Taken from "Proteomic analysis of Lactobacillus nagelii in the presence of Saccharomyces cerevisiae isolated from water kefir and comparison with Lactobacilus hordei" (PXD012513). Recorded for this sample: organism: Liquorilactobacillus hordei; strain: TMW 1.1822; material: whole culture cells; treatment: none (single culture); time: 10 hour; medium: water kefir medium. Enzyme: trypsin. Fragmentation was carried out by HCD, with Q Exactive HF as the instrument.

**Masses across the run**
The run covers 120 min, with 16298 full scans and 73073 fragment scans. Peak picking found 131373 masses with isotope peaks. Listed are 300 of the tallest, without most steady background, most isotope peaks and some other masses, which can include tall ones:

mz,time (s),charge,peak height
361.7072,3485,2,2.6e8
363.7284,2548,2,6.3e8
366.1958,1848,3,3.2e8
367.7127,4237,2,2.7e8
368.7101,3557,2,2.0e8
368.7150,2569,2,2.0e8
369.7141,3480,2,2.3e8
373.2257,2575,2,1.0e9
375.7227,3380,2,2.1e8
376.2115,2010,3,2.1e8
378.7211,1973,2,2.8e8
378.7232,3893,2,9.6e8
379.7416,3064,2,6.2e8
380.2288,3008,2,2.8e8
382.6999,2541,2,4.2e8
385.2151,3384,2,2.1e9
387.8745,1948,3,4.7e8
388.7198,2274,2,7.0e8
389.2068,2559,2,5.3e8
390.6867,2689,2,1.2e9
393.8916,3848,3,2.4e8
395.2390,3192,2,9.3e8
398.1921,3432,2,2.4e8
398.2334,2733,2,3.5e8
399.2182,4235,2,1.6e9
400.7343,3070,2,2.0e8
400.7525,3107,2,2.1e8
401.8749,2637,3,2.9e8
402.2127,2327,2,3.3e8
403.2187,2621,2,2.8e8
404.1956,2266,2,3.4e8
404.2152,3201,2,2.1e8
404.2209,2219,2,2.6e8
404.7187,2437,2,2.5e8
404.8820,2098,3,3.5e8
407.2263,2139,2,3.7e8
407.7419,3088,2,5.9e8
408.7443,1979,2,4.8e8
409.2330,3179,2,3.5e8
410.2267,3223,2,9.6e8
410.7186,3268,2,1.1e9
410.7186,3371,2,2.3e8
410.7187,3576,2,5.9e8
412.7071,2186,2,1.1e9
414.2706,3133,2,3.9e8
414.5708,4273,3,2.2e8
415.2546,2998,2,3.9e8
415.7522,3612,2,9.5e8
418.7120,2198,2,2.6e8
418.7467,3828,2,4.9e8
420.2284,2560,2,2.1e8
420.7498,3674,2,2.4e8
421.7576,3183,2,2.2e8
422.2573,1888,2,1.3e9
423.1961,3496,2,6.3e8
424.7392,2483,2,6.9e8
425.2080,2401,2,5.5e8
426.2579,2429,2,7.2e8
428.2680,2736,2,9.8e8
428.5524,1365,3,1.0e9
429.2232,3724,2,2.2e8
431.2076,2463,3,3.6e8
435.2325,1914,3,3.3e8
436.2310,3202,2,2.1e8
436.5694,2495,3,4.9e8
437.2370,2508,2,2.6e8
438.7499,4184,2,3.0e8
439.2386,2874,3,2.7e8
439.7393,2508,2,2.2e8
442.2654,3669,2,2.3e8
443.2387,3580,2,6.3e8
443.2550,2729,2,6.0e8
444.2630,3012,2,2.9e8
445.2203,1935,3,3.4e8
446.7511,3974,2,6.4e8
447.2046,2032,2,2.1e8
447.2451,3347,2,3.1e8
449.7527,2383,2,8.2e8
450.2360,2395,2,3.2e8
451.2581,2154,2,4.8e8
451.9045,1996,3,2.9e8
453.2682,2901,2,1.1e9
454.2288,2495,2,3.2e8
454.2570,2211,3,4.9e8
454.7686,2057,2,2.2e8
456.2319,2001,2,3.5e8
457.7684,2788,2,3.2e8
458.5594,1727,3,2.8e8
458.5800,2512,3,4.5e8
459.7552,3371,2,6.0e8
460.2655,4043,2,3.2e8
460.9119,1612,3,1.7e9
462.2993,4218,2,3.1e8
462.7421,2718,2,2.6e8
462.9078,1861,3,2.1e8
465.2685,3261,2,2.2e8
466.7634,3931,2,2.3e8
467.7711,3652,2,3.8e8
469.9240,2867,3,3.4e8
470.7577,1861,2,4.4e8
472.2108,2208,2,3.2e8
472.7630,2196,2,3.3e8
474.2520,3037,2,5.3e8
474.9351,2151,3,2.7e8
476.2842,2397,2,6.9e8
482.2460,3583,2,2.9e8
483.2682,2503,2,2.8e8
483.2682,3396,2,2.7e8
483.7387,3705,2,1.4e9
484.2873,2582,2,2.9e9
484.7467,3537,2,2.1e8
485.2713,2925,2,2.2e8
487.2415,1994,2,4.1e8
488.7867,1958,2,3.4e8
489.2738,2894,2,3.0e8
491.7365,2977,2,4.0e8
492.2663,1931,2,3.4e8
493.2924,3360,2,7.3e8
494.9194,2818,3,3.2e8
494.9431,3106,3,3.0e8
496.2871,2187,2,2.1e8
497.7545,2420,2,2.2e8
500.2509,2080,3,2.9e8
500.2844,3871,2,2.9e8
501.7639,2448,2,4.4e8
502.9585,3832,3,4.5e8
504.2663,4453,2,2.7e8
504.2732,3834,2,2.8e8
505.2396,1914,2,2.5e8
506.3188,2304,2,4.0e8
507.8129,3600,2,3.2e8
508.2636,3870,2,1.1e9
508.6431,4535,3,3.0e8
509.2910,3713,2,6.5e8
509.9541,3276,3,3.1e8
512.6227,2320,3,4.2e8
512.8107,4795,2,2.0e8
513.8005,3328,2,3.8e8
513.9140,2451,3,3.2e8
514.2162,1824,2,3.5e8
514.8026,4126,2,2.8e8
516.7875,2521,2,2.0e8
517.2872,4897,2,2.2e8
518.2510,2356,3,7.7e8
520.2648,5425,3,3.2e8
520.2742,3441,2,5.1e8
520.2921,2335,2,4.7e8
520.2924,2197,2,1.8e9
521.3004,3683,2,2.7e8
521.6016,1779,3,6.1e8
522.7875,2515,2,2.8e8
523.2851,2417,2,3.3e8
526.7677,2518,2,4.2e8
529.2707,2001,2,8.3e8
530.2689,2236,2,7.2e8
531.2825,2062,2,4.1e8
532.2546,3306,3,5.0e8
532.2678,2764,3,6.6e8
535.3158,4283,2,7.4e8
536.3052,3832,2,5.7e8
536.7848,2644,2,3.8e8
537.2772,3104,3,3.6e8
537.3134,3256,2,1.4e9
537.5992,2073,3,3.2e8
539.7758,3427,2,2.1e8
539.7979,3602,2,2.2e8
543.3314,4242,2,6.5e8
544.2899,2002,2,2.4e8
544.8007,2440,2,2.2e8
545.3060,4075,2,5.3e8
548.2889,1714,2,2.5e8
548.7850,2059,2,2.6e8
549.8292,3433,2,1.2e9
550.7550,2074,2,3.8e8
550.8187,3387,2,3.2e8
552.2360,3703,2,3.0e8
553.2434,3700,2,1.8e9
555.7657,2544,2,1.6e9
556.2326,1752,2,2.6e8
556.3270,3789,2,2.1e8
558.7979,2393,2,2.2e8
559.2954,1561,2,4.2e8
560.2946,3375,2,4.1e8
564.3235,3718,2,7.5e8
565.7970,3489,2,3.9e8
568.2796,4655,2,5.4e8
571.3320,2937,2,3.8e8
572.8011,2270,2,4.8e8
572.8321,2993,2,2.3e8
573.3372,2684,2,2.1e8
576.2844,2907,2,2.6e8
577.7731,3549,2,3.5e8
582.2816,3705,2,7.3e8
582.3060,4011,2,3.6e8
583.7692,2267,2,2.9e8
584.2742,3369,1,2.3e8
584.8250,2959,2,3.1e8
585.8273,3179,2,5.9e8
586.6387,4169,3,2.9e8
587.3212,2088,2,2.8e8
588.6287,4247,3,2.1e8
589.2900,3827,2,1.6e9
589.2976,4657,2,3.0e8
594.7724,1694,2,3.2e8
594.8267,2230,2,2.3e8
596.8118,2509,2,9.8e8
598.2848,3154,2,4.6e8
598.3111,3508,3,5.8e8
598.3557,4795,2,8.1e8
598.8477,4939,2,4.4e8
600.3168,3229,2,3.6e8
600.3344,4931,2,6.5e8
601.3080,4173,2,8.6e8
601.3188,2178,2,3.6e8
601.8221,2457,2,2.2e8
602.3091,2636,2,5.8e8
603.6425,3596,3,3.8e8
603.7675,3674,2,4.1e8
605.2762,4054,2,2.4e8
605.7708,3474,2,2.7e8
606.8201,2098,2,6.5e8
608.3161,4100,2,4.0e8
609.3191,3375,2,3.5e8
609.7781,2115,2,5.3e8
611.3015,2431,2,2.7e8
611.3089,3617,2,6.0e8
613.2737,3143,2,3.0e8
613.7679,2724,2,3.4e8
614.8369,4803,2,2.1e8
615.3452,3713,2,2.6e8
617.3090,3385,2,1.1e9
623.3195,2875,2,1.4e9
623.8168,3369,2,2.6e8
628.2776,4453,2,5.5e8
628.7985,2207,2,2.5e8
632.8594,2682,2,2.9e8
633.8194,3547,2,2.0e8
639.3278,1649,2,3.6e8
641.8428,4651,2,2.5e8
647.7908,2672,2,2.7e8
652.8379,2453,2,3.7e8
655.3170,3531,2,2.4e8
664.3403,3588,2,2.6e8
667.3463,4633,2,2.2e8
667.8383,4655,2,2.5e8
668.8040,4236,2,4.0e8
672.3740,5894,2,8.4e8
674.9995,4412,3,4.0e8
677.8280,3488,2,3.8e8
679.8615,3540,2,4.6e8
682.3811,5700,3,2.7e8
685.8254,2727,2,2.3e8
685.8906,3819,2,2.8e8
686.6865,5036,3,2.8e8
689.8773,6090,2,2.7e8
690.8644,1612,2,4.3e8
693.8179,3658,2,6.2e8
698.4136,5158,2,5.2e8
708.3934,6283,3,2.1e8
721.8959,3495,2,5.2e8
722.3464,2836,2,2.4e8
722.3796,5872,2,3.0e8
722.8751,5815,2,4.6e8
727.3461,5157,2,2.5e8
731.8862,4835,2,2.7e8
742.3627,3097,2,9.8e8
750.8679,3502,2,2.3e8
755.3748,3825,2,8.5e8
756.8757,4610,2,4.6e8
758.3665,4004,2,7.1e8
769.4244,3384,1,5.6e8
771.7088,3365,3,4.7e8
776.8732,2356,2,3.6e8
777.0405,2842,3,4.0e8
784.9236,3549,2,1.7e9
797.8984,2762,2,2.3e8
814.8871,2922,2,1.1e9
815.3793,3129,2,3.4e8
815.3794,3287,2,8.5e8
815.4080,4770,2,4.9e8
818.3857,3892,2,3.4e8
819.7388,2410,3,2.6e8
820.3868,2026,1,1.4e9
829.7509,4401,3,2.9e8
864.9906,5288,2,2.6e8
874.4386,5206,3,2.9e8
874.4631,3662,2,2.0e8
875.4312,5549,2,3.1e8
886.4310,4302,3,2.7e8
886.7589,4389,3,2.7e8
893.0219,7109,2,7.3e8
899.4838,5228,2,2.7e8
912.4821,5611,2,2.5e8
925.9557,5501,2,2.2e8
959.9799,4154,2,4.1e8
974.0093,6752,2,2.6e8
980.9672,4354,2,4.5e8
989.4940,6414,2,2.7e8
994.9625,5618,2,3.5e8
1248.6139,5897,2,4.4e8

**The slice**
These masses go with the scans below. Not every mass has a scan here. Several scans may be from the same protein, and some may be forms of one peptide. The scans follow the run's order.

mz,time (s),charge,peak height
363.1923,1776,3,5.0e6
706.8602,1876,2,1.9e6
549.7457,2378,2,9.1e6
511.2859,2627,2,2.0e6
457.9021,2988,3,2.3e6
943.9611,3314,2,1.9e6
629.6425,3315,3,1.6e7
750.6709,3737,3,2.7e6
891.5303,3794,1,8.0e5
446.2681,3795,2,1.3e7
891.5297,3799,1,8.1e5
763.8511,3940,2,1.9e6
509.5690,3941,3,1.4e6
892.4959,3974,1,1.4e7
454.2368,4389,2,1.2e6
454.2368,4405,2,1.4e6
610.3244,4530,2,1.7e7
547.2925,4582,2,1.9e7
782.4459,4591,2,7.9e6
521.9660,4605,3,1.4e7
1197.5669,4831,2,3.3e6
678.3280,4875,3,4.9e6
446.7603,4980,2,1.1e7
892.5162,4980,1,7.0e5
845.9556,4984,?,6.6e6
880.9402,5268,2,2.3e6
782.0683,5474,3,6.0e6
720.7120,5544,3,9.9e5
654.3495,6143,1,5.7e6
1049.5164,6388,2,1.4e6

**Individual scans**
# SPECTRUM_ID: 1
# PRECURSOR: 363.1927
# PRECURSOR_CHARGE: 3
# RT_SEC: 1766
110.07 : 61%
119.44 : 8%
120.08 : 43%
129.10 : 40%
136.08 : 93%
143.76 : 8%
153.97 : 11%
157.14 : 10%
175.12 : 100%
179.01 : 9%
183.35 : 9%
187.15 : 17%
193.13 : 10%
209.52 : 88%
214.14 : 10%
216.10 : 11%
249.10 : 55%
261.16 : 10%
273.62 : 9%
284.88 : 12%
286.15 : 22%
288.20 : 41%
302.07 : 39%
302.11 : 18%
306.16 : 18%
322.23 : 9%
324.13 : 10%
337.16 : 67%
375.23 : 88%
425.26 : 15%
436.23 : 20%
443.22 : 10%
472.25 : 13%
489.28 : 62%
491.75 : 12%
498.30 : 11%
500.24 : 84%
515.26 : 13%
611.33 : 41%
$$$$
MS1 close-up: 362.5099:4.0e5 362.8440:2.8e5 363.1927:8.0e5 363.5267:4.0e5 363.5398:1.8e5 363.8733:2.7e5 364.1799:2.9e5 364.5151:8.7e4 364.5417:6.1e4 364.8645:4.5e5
Match: AQHVYNSLR
Reliability: confident, 98%
Peaks accounted for: y1 175.12, immonium Y 136.08, y3 375.23, b3 337.16, y4 489.28, immonium H 110.07, y2 288.20, b4 436.23, y4-NH3 472.25

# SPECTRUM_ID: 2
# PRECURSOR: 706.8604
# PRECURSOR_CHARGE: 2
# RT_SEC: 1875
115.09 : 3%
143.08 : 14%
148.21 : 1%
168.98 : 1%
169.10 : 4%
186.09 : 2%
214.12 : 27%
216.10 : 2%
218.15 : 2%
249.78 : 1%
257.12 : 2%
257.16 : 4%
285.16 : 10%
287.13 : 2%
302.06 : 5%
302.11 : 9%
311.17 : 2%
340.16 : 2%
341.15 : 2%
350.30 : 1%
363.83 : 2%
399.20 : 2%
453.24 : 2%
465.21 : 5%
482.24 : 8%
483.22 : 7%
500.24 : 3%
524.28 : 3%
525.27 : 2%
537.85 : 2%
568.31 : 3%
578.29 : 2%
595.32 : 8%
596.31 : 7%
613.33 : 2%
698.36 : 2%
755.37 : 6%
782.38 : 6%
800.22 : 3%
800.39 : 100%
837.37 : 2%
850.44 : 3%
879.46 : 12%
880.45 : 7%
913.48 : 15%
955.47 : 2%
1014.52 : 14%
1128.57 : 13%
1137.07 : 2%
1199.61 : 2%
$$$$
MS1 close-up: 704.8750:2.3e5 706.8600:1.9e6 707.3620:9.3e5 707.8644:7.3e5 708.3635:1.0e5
Match: none found

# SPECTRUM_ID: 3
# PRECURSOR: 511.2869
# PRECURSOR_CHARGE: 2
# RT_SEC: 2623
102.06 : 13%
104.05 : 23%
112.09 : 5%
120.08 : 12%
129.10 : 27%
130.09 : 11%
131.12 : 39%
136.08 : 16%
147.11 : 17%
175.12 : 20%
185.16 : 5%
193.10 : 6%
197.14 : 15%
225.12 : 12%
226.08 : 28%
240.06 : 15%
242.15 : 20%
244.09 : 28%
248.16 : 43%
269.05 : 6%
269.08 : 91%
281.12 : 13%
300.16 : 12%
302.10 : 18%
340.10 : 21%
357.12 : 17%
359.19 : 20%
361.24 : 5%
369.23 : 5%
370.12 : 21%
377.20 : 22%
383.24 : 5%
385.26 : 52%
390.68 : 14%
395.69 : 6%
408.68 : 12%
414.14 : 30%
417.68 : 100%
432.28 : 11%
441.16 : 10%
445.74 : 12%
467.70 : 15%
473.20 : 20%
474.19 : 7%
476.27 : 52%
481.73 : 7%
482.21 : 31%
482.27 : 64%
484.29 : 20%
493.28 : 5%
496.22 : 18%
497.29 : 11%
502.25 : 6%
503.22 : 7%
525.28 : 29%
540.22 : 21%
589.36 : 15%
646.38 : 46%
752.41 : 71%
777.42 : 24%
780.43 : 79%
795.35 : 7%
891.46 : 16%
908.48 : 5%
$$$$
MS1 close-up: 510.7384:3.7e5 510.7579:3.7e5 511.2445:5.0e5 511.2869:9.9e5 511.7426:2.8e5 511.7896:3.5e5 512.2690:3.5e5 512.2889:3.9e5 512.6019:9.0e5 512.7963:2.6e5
Match: LQGYQATIK
Reliability: probable, 85%
Peaks accounted for: y7 780.43, y1-H2O 129.10, b2 242.15, y1 147.11, y8-NH3 891.46, immonium Y 136.08, y8-H2O^2+ 445.74, b2-NH3 225.12, y1-NH3 130.09, y4 432.28, y3 361.24, y8 908.48
Probably co-isolated: ENMGIVETK (2+, m/z 510.75): b2 244.09, y2 248.16, y3 377.20, y4 476.27, y5 589.36, y6 646.38, y7 777.42

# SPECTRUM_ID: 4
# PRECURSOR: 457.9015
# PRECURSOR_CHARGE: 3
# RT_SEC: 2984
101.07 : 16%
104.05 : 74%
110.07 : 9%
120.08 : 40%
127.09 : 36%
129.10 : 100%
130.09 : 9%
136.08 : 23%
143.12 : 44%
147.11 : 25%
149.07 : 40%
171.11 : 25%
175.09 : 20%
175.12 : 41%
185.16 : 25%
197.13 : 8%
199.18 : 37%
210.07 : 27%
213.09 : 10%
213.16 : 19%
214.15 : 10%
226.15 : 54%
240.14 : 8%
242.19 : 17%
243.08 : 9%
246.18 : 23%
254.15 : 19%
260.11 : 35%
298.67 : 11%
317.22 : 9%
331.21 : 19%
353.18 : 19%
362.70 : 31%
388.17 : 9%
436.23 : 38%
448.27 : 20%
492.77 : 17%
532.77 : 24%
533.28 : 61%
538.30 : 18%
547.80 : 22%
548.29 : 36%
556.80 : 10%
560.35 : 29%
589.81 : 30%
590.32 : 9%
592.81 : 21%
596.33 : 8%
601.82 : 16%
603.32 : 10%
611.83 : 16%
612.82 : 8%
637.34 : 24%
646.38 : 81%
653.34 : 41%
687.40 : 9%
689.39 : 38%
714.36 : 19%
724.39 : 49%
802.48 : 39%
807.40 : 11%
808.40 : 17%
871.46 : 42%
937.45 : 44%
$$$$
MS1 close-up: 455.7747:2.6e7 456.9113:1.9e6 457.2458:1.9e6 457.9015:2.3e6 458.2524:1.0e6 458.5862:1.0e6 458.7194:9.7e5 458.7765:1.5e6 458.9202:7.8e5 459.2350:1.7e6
Match: MQQLFAGHQGVR
Reliability: confident, 99%
Peaks accounted for: immonium M 104.05, y7 724.39, y8 871.46, y6 653.34, y1 175.12, immonium F 120.08, y8^2+ 436.23, y10-NH3^2+ 548.29, b2 260.11, y7^2+ 362.70, y3 331.21, y9^2+ 492.77, immonium Q 101.07, y5^2+ 298.67, y10^2+ 556.80, b2-NH3 243.08, immonium H 110.07, b3 388.17, y5 596.33

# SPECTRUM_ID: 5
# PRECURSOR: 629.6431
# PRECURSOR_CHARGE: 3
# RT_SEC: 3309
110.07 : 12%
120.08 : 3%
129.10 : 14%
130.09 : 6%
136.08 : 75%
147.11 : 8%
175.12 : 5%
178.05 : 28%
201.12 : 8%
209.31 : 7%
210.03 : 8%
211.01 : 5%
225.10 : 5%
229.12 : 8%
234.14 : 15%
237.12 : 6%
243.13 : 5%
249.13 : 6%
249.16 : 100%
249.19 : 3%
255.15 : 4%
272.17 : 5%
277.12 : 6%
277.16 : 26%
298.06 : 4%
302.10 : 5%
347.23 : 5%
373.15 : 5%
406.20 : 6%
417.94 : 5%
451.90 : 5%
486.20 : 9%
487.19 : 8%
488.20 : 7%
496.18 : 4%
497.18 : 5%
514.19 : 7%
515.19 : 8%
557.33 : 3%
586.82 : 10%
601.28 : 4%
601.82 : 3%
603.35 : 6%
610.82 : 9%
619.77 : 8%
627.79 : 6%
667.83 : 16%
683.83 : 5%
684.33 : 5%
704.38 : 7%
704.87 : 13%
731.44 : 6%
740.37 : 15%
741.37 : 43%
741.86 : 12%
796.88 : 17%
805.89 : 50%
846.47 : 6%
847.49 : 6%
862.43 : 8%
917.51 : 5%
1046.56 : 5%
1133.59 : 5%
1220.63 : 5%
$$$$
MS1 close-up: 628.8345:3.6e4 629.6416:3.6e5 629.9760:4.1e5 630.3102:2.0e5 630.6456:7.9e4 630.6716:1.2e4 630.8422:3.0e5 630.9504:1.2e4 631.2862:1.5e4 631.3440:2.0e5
Match: YIEFNSSEADKGQALSK
Reliability: confident, 99%
Peaks accounted for: a2 249.16, immonium Y 136.08, y15^2+ 805.89, y14^2+ 741.37, b2 277.16, y15-H2O^2+ 796.88, y13^2+ 667.83, y2 234.14, y1-H2O 129.10, y12^2+ 610.82, y16^2+ 862.43, y4-NH3^2+ 201.12, y1 147.11, b3 406.20, y6 603.35, y1-NH3 130.09, int EF 277.12, y7 731.44, y8 846.47, int EF-CO 249.13, y10 1046.56, y11 1133.59, int IE 243.13, y9 917.51, y12 1220.63, y3 347.23, immonium F 120.08, y12-H2O^2+ 601.82

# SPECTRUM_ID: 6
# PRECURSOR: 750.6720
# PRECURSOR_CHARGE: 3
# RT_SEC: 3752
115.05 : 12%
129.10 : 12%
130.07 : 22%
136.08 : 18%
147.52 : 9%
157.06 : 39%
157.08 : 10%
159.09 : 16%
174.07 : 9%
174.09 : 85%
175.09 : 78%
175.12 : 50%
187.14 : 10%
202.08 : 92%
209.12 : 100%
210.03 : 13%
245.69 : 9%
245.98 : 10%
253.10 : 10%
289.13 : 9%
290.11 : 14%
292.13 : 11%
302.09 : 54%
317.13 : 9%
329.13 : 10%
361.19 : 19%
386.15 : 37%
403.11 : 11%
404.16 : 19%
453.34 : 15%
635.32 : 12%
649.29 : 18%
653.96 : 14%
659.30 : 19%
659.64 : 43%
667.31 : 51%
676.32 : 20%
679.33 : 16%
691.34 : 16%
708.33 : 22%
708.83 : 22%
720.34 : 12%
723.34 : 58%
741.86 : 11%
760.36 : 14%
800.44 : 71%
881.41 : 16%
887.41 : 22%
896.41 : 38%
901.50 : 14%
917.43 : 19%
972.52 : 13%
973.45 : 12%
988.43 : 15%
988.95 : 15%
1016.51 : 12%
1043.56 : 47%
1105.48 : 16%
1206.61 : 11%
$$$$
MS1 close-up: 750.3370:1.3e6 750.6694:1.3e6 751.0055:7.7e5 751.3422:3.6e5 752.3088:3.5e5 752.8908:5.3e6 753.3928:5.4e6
Match: none found

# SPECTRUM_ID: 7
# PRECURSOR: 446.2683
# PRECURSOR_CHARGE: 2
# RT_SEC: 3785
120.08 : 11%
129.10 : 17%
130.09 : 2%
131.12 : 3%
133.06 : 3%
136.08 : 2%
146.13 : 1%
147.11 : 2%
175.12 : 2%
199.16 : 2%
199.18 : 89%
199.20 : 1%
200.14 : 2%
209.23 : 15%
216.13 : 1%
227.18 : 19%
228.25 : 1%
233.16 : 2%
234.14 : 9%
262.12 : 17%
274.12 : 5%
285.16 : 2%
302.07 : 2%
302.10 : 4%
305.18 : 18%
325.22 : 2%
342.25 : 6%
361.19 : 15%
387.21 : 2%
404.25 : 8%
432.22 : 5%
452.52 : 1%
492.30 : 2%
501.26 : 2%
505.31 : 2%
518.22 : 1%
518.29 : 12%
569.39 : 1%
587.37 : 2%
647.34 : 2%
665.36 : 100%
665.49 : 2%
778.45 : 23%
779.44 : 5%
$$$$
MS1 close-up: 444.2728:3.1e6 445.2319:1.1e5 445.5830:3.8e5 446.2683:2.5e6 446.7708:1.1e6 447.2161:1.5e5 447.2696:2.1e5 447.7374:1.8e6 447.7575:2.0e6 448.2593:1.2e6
Match: IIFNVASK
Reliability: confident, 99%
Peaks accounted for: y6 665.36, a2 199.18, y7 778.45, b2 227.18, y3 305.18, y1-H2O 129.10, int FN 262.12, int FNV 361.19, y5 518.29, immonium F 120.08, y2 234.14, y4 404.25, int FNVA 432.22, y1 147.11, y1-NH3 130.09, y6-H2O 647.34, int NVA 285.16, y2-H2O 216.13

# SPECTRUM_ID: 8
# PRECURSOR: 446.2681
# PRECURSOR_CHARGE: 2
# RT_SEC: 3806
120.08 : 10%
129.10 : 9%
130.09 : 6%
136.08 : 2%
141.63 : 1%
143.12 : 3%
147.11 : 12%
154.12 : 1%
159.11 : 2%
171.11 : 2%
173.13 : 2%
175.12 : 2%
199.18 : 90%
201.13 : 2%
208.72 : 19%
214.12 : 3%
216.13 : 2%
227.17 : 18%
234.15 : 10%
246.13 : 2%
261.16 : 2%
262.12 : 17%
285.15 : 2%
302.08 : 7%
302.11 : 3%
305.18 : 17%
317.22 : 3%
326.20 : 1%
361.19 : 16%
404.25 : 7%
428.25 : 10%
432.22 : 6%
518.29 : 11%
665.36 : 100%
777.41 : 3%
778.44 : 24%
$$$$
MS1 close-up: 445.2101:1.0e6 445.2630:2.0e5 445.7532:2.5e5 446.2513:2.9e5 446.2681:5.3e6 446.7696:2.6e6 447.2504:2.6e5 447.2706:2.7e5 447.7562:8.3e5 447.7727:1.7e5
Same precursor as scan 7 and at about the same time. Recurring here: that scan's b2, y1, y2, y3, y4, y5, y6 and y7.
Match: IIFNVASK
Reliability: confident, 99%
Peaks accounted for: y6 665.36, a2 199.18, y7 778.44, b2 227.17, int FN 262.12, y3 305.18, int FNV 361.19, y1 147.11, y5 518.29, immonium F 120.08, y2 234.15, y1-H2O 129.10, y4 404.25, int FNVA 432.22, y1-NH3 130.09, int VA-CO 143.12, int NV 214.12, int NVA 285.15, int IF 261.16, int VA 171.11, y2-H2O 216.13

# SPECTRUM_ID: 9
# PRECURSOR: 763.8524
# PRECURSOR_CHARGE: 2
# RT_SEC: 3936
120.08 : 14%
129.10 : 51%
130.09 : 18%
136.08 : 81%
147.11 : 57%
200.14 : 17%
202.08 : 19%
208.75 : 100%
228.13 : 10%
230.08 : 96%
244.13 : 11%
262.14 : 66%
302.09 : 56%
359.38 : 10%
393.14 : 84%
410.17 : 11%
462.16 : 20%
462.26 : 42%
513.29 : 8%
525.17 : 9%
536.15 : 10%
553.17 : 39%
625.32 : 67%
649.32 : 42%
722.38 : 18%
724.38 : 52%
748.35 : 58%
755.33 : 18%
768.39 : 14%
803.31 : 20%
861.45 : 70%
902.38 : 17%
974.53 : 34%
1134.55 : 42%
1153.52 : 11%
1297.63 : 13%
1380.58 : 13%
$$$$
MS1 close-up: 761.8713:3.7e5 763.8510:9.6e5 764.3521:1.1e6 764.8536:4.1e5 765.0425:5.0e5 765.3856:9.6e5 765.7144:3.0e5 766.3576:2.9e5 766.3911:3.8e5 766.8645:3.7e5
Match: NDYC[Carbamidomethyl]IHVYSLDK
Reliability: confident, 99%
Peaks accounted for: b2 230.08, b3 393.14, immonium Y 136.08, y7 861.45, y5 625.32, y2 262.14, y1 147.11, y6 724.38, y1-H2O 129.10, y4 462.26, y10^2+ 649.32, y9 1134.55, b4 553.17, y8 974.53, b6 803.31, a2 202.08, precursor-NH3^2+ 755.33, y1-NH3 130.09, b7 902.38, y10 1297.63, b11 1380.58, y2-H2O 244.13, b4-NH3 536.15

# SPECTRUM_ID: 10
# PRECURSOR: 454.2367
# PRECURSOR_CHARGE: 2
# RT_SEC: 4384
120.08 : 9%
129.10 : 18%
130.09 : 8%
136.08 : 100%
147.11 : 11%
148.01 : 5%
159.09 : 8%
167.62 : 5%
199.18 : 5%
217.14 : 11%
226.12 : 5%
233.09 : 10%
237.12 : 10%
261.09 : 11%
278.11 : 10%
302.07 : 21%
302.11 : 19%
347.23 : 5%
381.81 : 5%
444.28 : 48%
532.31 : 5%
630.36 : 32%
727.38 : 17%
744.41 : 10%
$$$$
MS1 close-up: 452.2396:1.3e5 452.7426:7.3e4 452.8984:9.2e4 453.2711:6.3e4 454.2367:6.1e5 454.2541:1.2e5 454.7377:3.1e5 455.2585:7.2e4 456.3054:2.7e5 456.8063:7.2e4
Match: YNWPSLK
Reliability: confident, 99%
Peaks accounted for: immonium Y 136.08, y4 444.28, y5 630.36, y1-H2O 129.10, y6-NH3 727.38, y1 147.11, b2-NH3 261.09, y6 744.41, b2 278.11, immonium W 159.09, y1-NH3 130.09, y3 347.23

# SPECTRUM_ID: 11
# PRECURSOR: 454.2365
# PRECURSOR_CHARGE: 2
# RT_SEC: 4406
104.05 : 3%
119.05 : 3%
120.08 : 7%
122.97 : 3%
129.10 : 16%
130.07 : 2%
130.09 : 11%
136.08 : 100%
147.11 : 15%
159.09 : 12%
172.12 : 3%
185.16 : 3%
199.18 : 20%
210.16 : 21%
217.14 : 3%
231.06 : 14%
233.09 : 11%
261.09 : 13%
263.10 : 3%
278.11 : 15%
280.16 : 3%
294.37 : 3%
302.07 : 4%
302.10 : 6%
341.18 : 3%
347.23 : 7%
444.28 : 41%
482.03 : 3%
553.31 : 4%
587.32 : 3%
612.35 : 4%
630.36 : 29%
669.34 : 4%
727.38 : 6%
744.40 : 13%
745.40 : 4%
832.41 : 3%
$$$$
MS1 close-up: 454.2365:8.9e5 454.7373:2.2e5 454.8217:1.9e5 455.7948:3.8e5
The same precursor as scan 10 and at about the same time. Recurring here: scan 10's b2, y1, y3, y4, y5 and y6.
Match: YNWPSLK
Reliability: confident, 99%
Peaks accounted for: immonium Y 136.08, y4 444.28, y5 630.36, y1-H2O 129.10, y1 147.11, b2 278.11, b2-NH3 261.09, y6 744.40, immonium W 159.09, y1-NH3 130.09, y3 347.23, y6-NH3 727.38, y5-H2O 612.35

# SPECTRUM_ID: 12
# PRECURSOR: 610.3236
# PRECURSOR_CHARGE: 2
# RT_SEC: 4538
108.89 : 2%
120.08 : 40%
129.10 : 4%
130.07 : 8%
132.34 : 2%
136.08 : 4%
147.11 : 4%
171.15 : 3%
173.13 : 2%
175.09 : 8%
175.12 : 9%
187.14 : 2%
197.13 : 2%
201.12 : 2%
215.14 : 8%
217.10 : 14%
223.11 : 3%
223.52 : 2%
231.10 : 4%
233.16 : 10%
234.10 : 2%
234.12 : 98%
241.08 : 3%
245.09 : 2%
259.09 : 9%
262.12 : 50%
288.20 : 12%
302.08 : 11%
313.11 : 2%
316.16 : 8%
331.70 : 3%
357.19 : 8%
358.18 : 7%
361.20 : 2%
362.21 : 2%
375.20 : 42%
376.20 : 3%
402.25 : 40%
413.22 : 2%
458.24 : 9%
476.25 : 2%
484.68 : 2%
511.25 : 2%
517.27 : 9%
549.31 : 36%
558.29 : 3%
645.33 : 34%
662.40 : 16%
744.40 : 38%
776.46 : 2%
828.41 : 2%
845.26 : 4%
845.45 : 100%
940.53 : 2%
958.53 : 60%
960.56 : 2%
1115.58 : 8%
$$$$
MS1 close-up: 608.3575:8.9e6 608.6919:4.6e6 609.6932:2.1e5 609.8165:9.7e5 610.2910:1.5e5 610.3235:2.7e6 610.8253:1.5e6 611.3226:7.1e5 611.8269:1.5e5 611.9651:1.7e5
Match: NFLTVQDNLR
Reliability: confident, 99%
Peaks accounted for: y7 845.45, a2 234.12, y8 958.53, b2 262.12, b3 375.20, immonium F 120.08, y3 402.25, y6 744.40, y5 645.33, y2 288.20, y4 517.27, y1 175.12, b4-H2O 458.24, int LT 215.14, b3-H2O 357.19, b3-NH3 358.18, b5-NH3 558.29, b2-NH3 245.09, b4 476.25, y8-H2O 940.53, int FLT 362.21, int LT-CO 187.14, int LT-H2O 197.13, int TV 201.12, int TV-CO 173.13

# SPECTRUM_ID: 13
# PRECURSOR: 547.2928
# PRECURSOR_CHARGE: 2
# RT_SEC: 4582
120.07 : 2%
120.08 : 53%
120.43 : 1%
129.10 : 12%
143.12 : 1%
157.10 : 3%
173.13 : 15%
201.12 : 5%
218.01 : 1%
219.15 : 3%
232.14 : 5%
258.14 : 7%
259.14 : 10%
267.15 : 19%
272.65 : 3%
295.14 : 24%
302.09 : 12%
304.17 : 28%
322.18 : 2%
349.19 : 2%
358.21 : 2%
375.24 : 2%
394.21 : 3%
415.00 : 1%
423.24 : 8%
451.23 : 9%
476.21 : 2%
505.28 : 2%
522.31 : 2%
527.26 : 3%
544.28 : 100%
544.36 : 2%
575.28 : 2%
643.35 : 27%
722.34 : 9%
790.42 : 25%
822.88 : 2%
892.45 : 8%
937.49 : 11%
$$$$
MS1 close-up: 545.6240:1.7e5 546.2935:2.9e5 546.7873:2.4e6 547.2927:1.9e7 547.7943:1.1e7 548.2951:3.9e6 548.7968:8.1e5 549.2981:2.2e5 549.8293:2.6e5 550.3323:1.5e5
Match: GVFFVPNTGR
Reliability: confident, 99%
Peaks accounted for: y5 544.28, immonium F 120.08, b3 304.17, y6 643.35, y7 790.42, int FF 295.14, int FF-CO 267.15, a2 129.10, y8 937.49, b4 451.23, a4 423.24, y2 232.14, b2 157.10, y5^2+ 272.65, y5-NH3 527.26, y6^2+ 322.18
Probably co-isolated: SIGIFVEDGR (2+, m/z 546.79): b2 201.12, b3 258.14, y4 476.21, y5 575.28, y6 722.34, y8 892.45

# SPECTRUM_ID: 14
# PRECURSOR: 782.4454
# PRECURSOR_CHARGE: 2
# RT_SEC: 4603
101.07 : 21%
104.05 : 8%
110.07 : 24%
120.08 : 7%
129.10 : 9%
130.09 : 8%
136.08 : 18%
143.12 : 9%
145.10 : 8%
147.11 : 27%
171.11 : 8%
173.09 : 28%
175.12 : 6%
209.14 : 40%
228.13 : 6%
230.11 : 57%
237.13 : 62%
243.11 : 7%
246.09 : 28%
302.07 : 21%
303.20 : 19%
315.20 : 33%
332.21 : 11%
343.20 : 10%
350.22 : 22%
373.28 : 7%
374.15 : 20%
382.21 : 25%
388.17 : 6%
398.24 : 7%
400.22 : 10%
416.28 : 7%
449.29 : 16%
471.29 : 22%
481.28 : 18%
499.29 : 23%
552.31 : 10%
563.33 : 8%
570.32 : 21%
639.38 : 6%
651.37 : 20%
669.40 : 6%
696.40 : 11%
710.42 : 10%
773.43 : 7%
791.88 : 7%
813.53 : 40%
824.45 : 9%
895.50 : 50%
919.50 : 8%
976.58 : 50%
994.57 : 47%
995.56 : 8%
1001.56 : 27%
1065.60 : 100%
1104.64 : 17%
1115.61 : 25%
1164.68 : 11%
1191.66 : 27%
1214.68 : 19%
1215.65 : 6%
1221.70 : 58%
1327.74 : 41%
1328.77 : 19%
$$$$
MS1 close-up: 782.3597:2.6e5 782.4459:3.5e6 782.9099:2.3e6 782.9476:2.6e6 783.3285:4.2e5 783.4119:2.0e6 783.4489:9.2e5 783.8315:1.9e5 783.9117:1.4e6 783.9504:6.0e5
Match: TAGLGVAVANAHELIK
Reliability: confident, 99%
Peaks accounted for: y10 1065.60, y12 1221.70, b3 230.11, y8 895.50, y9 994.57, a4 315.20, b2 173.09, y1 147.11, b5-H2O 382.21, immonium H 110.07, b6 499.29, a6 471.29, b7 570.32, b6-H2O 481.28, y11 1164.68, y14^2+ 696.40, b5 400.22, y6 710.42, b4 343.20, b7-H2O 552.31, int GL-CO 143.12, y7 824.45, y1-H2O 129.10, y1-NH3 130.09, int GL 171.11, a2 145.10, y3 373.28, precursor-H2O^2+ 773.43, int GLG 228.13, y5 639.38, b8 669.40
Probably co-isolated: HVLVNPTILSESVR (2+, m/z 782.45): y1 175.12, b2 237.13, b3 350.22, b4 449.29, b5 563.33, y9 1001.56, y10 1115.61

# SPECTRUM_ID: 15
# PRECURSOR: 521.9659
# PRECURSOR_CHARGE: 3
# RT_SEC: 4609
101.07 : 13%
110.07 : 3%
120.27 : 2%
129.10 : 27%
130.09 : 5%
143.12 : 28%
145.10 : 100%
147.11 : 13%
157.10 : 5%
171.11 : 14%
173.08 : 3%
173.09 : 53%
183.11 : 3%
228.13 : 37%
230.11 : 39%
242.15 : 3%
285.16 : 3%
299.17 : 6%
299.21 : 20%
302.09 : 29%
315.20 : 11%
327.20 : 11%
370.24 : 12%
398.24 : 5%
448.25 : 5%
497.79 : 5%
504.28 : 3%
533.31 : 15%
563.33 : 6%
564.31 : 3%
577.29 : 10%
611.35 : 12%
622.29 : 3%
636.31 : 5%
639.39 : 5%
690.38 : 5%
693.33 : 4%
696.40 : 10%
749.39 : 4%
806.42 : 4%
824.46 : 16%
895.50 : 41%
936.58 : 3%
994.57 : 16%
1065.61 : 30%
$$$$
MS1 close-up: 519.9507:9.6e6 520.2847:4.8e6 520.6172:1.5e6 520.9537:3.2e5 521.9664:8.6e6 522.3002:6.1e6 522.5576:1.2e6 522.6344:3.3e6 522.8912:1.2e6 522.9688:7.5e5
Same neutral mass as scan 14, in a different charge state and at about the same time. Shared peaks include that scan's b3, y1, y5, y7, y8, y9, y10 and y14^2+.
Match: TAGLGVAVANAHELIK
Reliability: confident, 99%
Peaks accounted for: a2 145.10, b2 173.09, y8 895.50, b3 230.11, int GLG 228.13, y10 1065.61, int GL-CO 143.12, y1-H2O 129.10, y9 994.57, y7 824.46, y10^2+ 533.31, int GL 171.11, y1 147.11, y12^2+ 611.35, int GLGV 327.20, y14^2+ 696.40, int AGLG 299.17, int GV 157.10, y8^2+ 448.25, y9^2+ 497.79, y1-NH3 130.09, y5 639.39, immonium H 110.07, int VAN 285.16, int AGL 242.15

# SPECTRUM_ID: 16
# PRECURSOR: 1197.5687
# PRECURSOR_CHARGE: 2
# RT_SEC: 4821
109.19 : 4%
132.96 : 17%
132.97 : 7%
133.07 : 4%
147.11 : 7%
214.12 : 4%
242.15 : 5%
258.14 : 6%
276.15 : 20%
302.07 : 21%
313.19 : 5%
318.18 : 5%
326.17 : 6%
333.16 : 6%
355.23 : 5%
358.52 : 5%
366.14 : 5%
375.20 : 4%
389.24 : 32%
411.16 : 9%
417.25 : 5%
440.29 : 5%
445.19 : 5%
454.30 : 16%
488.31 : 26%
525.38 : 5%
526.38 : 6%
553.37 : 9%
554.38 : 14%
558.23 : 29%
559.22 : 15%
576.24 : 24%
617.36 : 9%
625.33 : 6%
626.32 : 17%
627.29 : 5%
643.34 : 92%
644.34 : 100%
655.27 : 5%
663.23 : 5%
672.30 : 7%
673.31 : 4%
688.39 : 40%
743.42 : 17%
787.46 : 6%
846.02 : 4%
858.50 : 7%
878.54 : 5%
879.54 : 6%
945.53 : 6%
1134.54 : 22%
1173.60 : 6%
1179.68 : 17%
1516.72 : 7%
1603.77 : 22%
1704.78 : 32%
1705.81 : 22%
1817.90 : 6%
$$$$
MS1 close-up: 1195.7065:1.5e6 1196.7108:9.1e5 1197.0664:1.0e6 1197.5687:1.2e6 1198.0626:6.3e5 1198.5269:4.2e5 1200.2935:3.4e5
Match: ENANFITSNDNNNSAVAEVIEK at M+1
Reliability: confident, 99%
Peaks accounted for: y6 688.39, y16 1704.78, y3 389.24, b5-H2O 558.23, y4 488.31, b5 576.24, y15 1603.77, y2 276.15, b5-NH3 559.22, y5 617.36, b4-H2O 411.16, b6-NH3 672.30, y14 1516.72, y8 858.50, y1 147.11, int ANF 333.16, y11 1173.60, y17 1817.90, y7 787.46, y9 945.53, y2-H2O 258.14, int AVA 242.15, int NFI 375.20

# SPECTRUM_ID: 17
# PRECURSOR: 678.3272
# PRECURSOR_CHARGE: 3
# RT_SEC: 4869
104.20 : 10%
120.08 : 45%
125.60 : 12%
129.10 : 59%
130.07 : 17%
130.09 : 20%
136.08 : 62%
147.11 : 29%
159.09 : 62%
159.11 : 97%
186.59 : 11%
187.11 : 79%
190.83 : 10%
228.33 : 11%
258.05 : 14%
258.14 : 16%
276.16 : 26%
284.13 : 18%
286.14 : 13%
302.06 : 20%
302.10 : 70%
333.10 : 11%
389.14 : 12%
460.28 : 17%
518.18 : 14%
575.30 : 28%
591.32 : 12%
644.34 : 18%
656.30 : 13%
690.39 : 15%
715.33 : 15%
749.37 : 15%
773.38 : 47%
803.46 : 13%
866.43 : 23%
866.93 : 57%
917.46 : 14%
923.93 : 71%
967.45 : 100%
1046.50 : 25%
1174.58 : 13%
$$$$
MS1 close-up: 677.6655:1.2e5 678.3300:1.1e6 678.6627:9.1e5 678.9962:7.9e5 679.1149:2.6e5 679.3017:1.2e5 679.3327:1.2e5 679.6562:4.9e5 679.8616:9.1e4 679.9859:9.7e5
Match: VSDWEELKEDNIDALEK
Reliability: confident, 99%
Peaks accounted for: y16^2+ 967.45, a2 159.11, b2 187.11, y15^2+ 923.93, immonium W 159.09, y1-H2O 129.10, y13^2+ 773.38, y1 147.11, y5 575.30, y2 276.16, y9 1046.50, y14^2+ 866.43, y1-NH3 130.09, y11^2+ 644.34, b3-H2O 284.13, y4 460.28, y2-H2O 258.14, y8 917.46, y10 1174.58

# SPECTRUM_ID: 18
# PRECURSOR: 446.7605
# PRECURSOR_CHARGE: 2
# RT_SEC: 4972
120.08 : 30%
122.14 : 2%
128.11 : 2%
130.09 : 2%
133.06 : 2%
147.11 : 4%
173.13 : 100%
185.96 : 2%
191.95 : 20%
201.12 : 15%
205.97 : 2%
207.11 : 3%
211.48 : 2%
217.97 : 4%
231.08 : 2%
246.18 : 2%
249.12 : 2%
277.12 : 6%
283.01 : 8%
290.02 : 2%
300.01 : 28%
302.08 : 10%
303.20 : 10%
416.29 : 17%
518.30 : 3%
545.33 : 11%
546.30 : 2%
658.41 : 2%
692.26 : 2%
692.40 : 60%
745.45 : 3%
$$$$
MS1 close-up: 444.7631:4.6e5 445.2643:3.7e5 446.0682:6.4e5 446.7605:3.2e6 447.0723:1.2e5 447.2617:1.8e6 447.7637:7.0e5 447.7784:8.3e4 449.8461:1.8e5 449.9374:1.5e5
Match: SLFELGVK
Reliability: confident, 99%
Peaks accounted for: a2 173.13, y6 692.40, immonium F 120.08, y4 416.29, b2 201.12, y5 545.33, y3 303.20, int FE 277.12, y1 147.11, y2 246.18, int FE-CO 249.12, y1-NH3 130.09

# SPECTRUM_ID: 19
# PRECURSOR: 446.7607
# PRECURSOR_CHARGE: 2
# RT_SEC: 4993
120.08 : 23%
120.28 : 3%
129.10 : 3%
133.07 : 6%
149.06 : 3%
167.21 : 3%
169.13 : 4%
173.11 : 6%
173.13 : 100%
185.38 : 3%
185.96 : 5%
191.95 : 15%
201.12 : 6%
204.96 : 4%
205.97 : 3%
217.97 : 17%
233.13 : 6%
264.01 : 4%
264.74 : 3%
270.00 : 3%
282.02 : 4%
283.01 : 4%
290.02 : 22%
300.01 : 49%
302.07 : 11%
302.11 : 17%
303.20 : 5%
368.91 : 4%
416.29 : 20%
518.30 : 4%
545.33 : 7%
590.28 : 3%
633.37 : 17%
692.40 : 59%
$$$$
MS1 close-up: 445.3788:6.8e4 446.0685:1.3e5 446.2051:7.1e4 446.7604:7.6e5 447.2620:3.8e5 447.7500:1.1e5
Same precursor as scan 18 and at about the same time. The peaks in common include scan 18's b2, y3, y4, y5 and y6.
Match: SLFELGVK
Reliability: confident, 98%
Peaks accounted for: a2 173.13, y6 692.40, immonium F 120.08, y4 416.29, y5 545.33, b2 201.12, y3 303.20, y1-H2O 129.10

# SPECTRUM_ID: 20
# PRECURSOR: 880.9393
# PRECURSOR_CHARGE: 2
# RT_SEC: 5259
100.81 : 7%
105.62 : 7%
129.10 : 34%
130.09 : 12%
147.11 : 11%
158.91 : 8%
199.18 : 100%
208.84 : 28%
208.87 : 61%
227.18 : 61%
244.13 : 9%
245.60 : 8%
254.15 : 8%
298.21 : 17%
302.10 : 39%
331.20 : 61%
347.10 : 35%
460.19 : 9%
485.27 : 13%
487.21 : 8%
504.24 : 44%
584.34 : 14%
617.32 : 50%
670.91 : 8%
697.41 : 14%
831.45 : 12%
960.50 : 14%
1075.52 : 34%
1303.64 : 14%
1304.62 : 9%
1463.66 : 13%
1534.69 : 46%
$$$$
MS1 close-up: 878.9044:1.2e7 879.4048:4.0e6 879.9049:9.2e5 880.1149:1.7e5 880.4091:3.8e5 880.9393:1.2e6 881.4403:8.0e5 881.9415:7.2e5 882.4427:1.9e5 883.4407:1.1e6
Match: LIAC[Carbamidomethyl]DLDETLLNDQK
Reliability: confident, 99%
Peaks accounted for: a2 199.18, b2 227.18, y5 617.32, y13 1534.69, y4 504.24, int AC[Carbamidomethyl]D 347.10, y9 1075.52, y1-H2O 129.10, b3 298.21, y11 1303.64, y8 960.50, y12 1463.66, y1-NH3 130.09, y7 831.45, y1 147.11, int IAC[Carbamidomethyl]D 460.19, y4-NH3 487.21

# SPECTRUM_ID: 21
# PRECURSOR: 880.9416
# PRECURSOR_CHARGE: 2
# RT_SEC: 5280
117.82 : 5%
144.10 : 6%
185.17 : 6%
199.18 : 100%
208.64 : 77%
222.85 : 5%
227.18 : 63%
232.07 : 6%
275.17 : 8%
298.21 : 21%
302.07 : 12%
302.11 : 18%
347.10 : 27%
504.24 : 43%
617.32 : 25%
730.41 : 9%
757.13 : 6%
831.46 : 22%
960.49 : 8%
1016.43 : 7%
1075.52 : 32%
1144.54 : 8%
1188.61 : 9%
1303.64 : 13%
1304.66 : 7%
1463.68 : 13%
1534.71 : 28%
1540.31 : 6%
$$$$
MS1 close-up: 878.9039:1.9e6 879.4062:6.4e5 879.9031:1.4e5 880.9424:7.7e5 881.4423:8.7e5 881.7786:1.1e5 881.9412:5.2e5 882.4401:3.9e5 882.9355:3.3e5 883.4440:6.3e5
Same precursor as scan 20 and at about the same time. The peaks in common include that scan's y4, y5, y7, y8, y9, y11, y12 and y13.
Match: LIAC[Carbamidomethyl]DLDETLLNDQK
Reliability: confident, 99%
Peaks accounted for: a2 199.18, b2 227.18, y4 504.24, y9 1075.52, y13 1534.71, int AC[Carbamidomethyl]D 347.10, y5 617.32, y7 831.46, b3 298.21, y12 1463.68, y11 1303.64, y6 730.41, y10 1188.61, y2 275.17, y8 960.49, b10 1144.54, int AC[Carbamidomethyl] 232.07

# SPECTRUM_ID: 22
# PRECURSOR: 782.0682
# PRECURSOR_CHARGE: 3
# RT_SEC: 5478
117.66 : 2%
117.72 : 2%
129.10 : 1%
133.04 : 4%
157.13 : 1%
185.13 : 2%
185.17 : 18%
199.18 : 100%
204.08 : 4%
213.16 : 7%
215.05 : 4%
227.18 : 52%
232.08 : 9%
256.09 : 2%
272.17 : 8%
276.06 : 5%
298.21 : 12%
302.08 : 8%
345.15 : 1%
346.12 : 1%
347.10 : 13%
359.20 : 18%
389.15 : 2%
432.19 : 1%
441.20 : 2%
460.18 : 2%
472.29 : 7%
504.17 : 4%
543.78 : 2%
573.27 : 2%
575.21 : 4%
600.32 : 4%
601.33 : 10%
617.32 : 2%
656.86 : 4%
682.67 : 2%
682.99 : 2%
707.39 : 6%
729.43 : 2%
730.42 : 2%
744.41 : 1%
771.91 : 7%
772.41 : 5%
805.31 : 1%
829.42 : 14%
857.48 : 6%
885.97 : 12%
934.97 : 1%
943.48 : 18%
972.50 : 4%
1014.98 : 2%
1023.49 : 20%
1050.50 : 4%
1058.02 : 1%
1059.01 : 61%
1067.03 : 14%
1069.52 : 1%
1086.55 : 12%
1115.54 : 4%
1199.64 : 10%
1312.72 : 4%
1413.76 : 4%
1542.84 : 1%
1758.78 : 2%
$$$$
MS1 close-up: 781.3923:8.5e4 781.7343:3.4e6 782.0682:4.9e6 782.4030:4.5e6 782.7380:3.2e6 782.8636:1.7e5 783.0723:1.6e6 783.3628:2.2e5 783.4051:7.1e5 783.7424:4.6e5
Match: LIAC[Carbamidomethyl]DLDETLLNDQKEISPR at M+1
Reliability: confident, 99%
Peaks accounted for: a2 199.18, y18^2+ 1059.01, b2 227.18, y17^2+ 1023.49, y16^2+ 943.48, y3 359.20, y14^2+ 829.42, int AC[Carbamidomethyl]D 347.10, y9 1086.55, y15^2+ 885.97, b3 298.21, y10 1199.64, y5 601.33, int AC[Carbamidomethyl] 232.08, y2 272.17, y13^2+ 771.91, y4 472.29, y7 857.48, y12^2+ 707.39, int C[Carbamidomethyl]D 276.06, y8 972.50, y11 1312.72, y18-NH3^2+ 1050.50, y19^2+ 1115.54, int C[Carbamidomethyl]DLD 504.17, immonium C(cam) 133.04, y11^2+ 656.86, y12 1413.76, int AC[Carbamidomethyl]-CO 204.08, y10^2+ 600.32, int IAC[Carbamidomethyl]D 460.18, y17-NH3^2+ 1014.98, y17^3+ 682.67, y9^2+ 543.78, int C[Carbamidomethyl]DL 389.15, int IA 185.13, y6 729.43, b5 573.27, int IA-CO 157.13, y16-NH3^2+ 934.97, int DET 346.12, y9-NH3 1069.52

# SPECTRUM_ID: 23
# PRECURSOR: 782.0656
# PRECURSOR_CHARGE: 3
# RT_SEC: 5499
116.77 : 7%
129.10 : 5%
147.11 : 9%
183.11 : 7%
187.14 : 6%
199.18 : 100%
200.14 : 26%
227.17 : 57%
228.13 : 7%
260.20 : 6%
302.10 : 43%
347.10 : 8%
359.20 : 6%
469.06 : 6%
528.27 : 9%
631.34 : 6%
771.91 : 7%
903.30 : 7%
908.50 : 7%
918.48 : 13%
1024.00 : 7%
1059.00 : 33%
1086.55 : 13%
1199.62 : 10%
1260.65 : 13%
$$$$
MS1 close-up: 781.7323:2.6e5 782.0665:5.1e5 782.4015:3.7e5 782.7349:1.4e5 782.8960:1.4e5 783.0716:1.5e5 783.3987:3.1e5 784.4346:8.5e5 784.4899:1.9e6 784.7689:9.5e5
Match: LIAC[Carbamidomethyl]DLDETLLNDQKEISPR at M+1
Reliability: probable, 90%
Peaks accounted for: a2 199.18, b2 227.17, y18^2+ 1059.00, y9 1086.55, y10 1199.62, int AC[Carbamidomethyl]D 347.10, y13^2+ 771.91, y4-NH3^2+ 228.13, y3 359.20

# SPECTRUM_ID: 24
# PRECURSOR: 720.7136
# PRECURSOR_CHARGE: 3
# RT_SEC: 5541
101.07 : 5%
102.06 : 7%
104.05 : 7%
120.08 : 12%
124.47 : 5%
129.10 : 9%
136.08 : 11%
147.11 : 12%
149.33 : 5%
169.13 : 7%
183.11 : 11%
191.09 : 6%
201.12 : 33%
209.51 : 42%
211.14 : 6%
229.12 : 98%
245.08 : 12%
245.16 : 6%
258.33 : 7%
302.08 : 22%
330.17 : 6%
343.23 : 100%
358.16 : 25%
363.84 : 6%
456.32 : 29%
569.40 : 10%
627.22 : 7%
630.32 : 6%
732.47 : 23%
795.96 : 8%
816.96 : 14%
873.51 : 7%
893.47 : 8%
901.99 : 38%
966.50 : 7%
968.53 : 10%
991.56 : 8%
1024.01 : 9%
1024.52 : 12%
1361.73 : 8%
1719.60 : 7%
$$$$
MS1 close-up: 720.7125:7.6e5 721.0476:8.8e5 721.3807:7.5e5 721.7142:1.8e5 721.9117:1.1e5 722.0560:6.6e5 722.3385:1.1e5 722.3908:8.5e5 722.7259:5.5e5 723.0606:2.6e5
Match: IDEPDTKLEQMQYILPVK
Reliability: confident, 99%
Peaks accounted for: y3 343.23, b2 229.12, y15^2+ 901.99, a2 201.12, y4 456.32, b3 358.16, y6 732.47, y17^2+ isotope 1024.52, int DE 245.08, y1 147.11, immonium Y 136.08, y5 569.40, y1-H2O 129.10, y17^2+ 1024.01, y8 991.56, y11 1361.73, y13^2+ 795.96, y15-NH3^2+ 893.47, immonium M 104.05, y16^2+ 966.50, immonium E 102.06, int LP 211.14, a3 330.17, immonium Q 101.07

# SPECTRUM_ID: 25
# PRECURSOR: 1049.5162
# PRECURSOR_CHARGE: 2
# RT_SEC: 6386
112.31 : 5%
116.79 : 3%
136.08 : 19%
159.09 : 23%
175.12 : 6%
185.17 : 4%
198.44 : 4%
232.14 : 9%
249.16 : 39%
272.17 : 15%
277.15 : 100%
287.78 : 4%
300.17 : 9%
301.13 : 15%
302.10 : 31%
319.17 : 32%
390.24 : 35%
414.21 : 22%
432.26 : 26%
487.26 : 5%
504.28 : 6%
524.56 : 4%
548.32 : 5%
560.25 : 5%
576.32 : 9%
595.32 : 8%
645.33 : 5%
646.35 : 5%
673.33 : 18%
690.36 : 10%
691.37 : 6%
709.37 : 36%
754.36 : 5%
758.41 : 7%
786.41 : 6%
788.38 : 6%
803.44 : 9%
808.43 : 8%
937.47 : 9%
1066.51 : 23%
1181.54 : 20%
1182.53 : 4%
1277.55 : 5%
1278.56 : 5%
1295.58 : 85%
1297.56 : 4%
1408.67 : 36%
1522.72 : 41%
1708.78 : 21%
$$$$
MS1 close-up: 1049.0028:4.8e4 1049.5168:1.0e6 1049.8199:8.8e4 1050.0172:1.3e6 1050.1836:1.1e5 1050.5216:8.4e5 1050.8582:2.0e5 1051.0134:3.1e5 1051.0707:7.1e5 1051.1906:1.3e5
Match: LYIWNINDEEVNYLSGR
Reliability: confident, 99%
Peaks accounted for: b2 277.15, y11 1295.58, y13 1522.72, a2 249.16, y6 709.37, y12 1408.67, b3 390.24, y3 319.17, y4 432.26, y9 1066.51, immonium W 159.09, int IWN 414.21, y14 1708.78, y10 1181.54, immonium Y 136.08, b5-NH3 673.33, int IW-CO 272.17, int WN 301.13, b5 690.36, b4 576.32, y8 937.47, y2 232.14, b6 803.44, int IW 300.17, y7 808.43, y5 595.32, b6-NH3 786.41, y1 175.12, y11-NH3 1278.56, a4 548.32

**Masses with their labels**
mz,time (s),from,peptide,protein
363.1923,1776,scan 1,AQHVYNSLR,ispE
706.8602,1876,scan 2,unknown,-
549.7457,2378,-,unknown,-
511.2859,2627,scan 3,LQGYQATIK,LacI family transcriptional regulator (A0A3Q8C8C7)
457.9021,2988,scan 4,MQQLFAGHQGVR,ispE
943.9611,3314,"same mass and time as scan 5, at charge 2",YIEFNSSEADKGQALSK,HAD family hydrolase (A0A3Q8CC13)
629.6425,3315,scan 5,YIEFNSSEADKGQALSK,HAD family hydrolase (A0A3Q8CC13)
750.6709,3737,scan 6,unknown,-
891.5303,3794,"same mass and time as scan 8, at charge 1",IIFNVASK,HAD family hydrolase (A0A3Q8CC13)
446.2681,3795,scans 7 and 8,IIFNVASK,HAD family hydrolase (A0A3Q8CC13)
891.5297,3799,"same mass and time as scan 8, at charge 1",IIFNVASK,HAD family hydrolase (A0A3Q8CC13)
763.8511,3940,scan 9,NDYC[Carbamidomethyl]IHVYSLDK,HAD family hydrolase (A0A3Q8CC13)
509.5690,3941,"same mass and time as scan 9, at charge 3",NDYC[Carbamidomethyl]IHVYSLDK,HAD family hydrolase (A0A3Q8CC13)
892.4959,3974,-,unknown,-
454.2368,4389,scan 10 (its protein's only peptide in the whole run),YNWPSLK,Peptide ABC transporter permease (A0A3S6QRY4) (rests on one peptide)
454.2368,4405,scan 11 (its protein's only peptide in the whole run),YNWPSLK,Peptide ABC transporter permease (A0A3S6QRY4) (rests on one peptide)
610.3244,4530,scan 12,NFLTVQDNLR,HAD family hydrolase (A0A3Q8CC13)
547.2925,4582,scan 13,GVFFVPNTGR,HAD family hydrolase (A0A3Q8CC13)
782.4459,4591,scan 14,TAGLGVAVANAHELIK,HAD family hydrolase (A0A3Q8CC13)
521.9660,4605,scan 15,TAGLGVAVANAHELIK,HAD family hydrolase (A0A3Q8CC13)
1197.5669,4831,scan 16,ENANFITSNDNNNSAVAEVIEK at M+1,HAD family hydrolase (A0A3Q8CC13)
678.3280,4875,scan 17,VSDWEELKEDNIDALEK,HAD family hydrolase (A0A3Q8CC13)
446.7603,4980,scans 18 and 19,SLFELGVK,HAD family hydrolase (A0A3Q8CC13)
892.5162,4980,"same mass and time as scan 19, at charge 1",SLFELGVK,HAD family hydrolase (A0A3Q8CC13)
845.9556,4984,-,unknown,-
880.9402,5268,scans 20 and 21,LIAC[Carbamidomethyl]DLDETLLNDQK,HAD family hydrolase (A0A3Q8CC13)
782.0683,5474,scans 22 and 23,LIAC[Carbamidomethyl]DLDETLLNDQKEISPR at M+1,HAD family hydrolase (A0A3Q8CC13)
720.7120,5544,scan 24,IDEPDTKLEQMQYILPVK,LacI family transcriptional regulator (A0A3Q8C8C7)
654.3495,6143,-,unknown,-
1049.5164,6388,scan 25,LYIWNINDEEVNYLSGR,HAD family hydrolase (A0A3Q8CC13)

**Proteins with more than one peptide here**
- Scans 1 and 4: 2 peptides of 4-diphosphocytidyl-2-C-methyl-D-erythritol kinase (ispE, A0A3Q8C8R1, Liquorilactobacillus hordei). These scans cover residues 76-87 and 263-271 of its 288 residues.
- Scans 3 and 24: 2 peptides of LacI family transcriptional regulator (BSQ49_00765, A0A3Q8C8C7, Liquorilactobacillus hordei). These scans cover residues 193-201 and 303-320 of its 331 residues.
- Scans 5, 7, 8, 9, 12, 13, 14, 15, 16, 17, 18, 19, 20, 21, 22, 23 and 25: 12 peptides of HAD family hydrolase (BSQ49_00970, A0A3Q8CC13, Liquorilactobacillus hordei). These scans cover residues 4-23, 35-54, 95-148, 154-161, 188-204 and 231-268 of its 271 residues.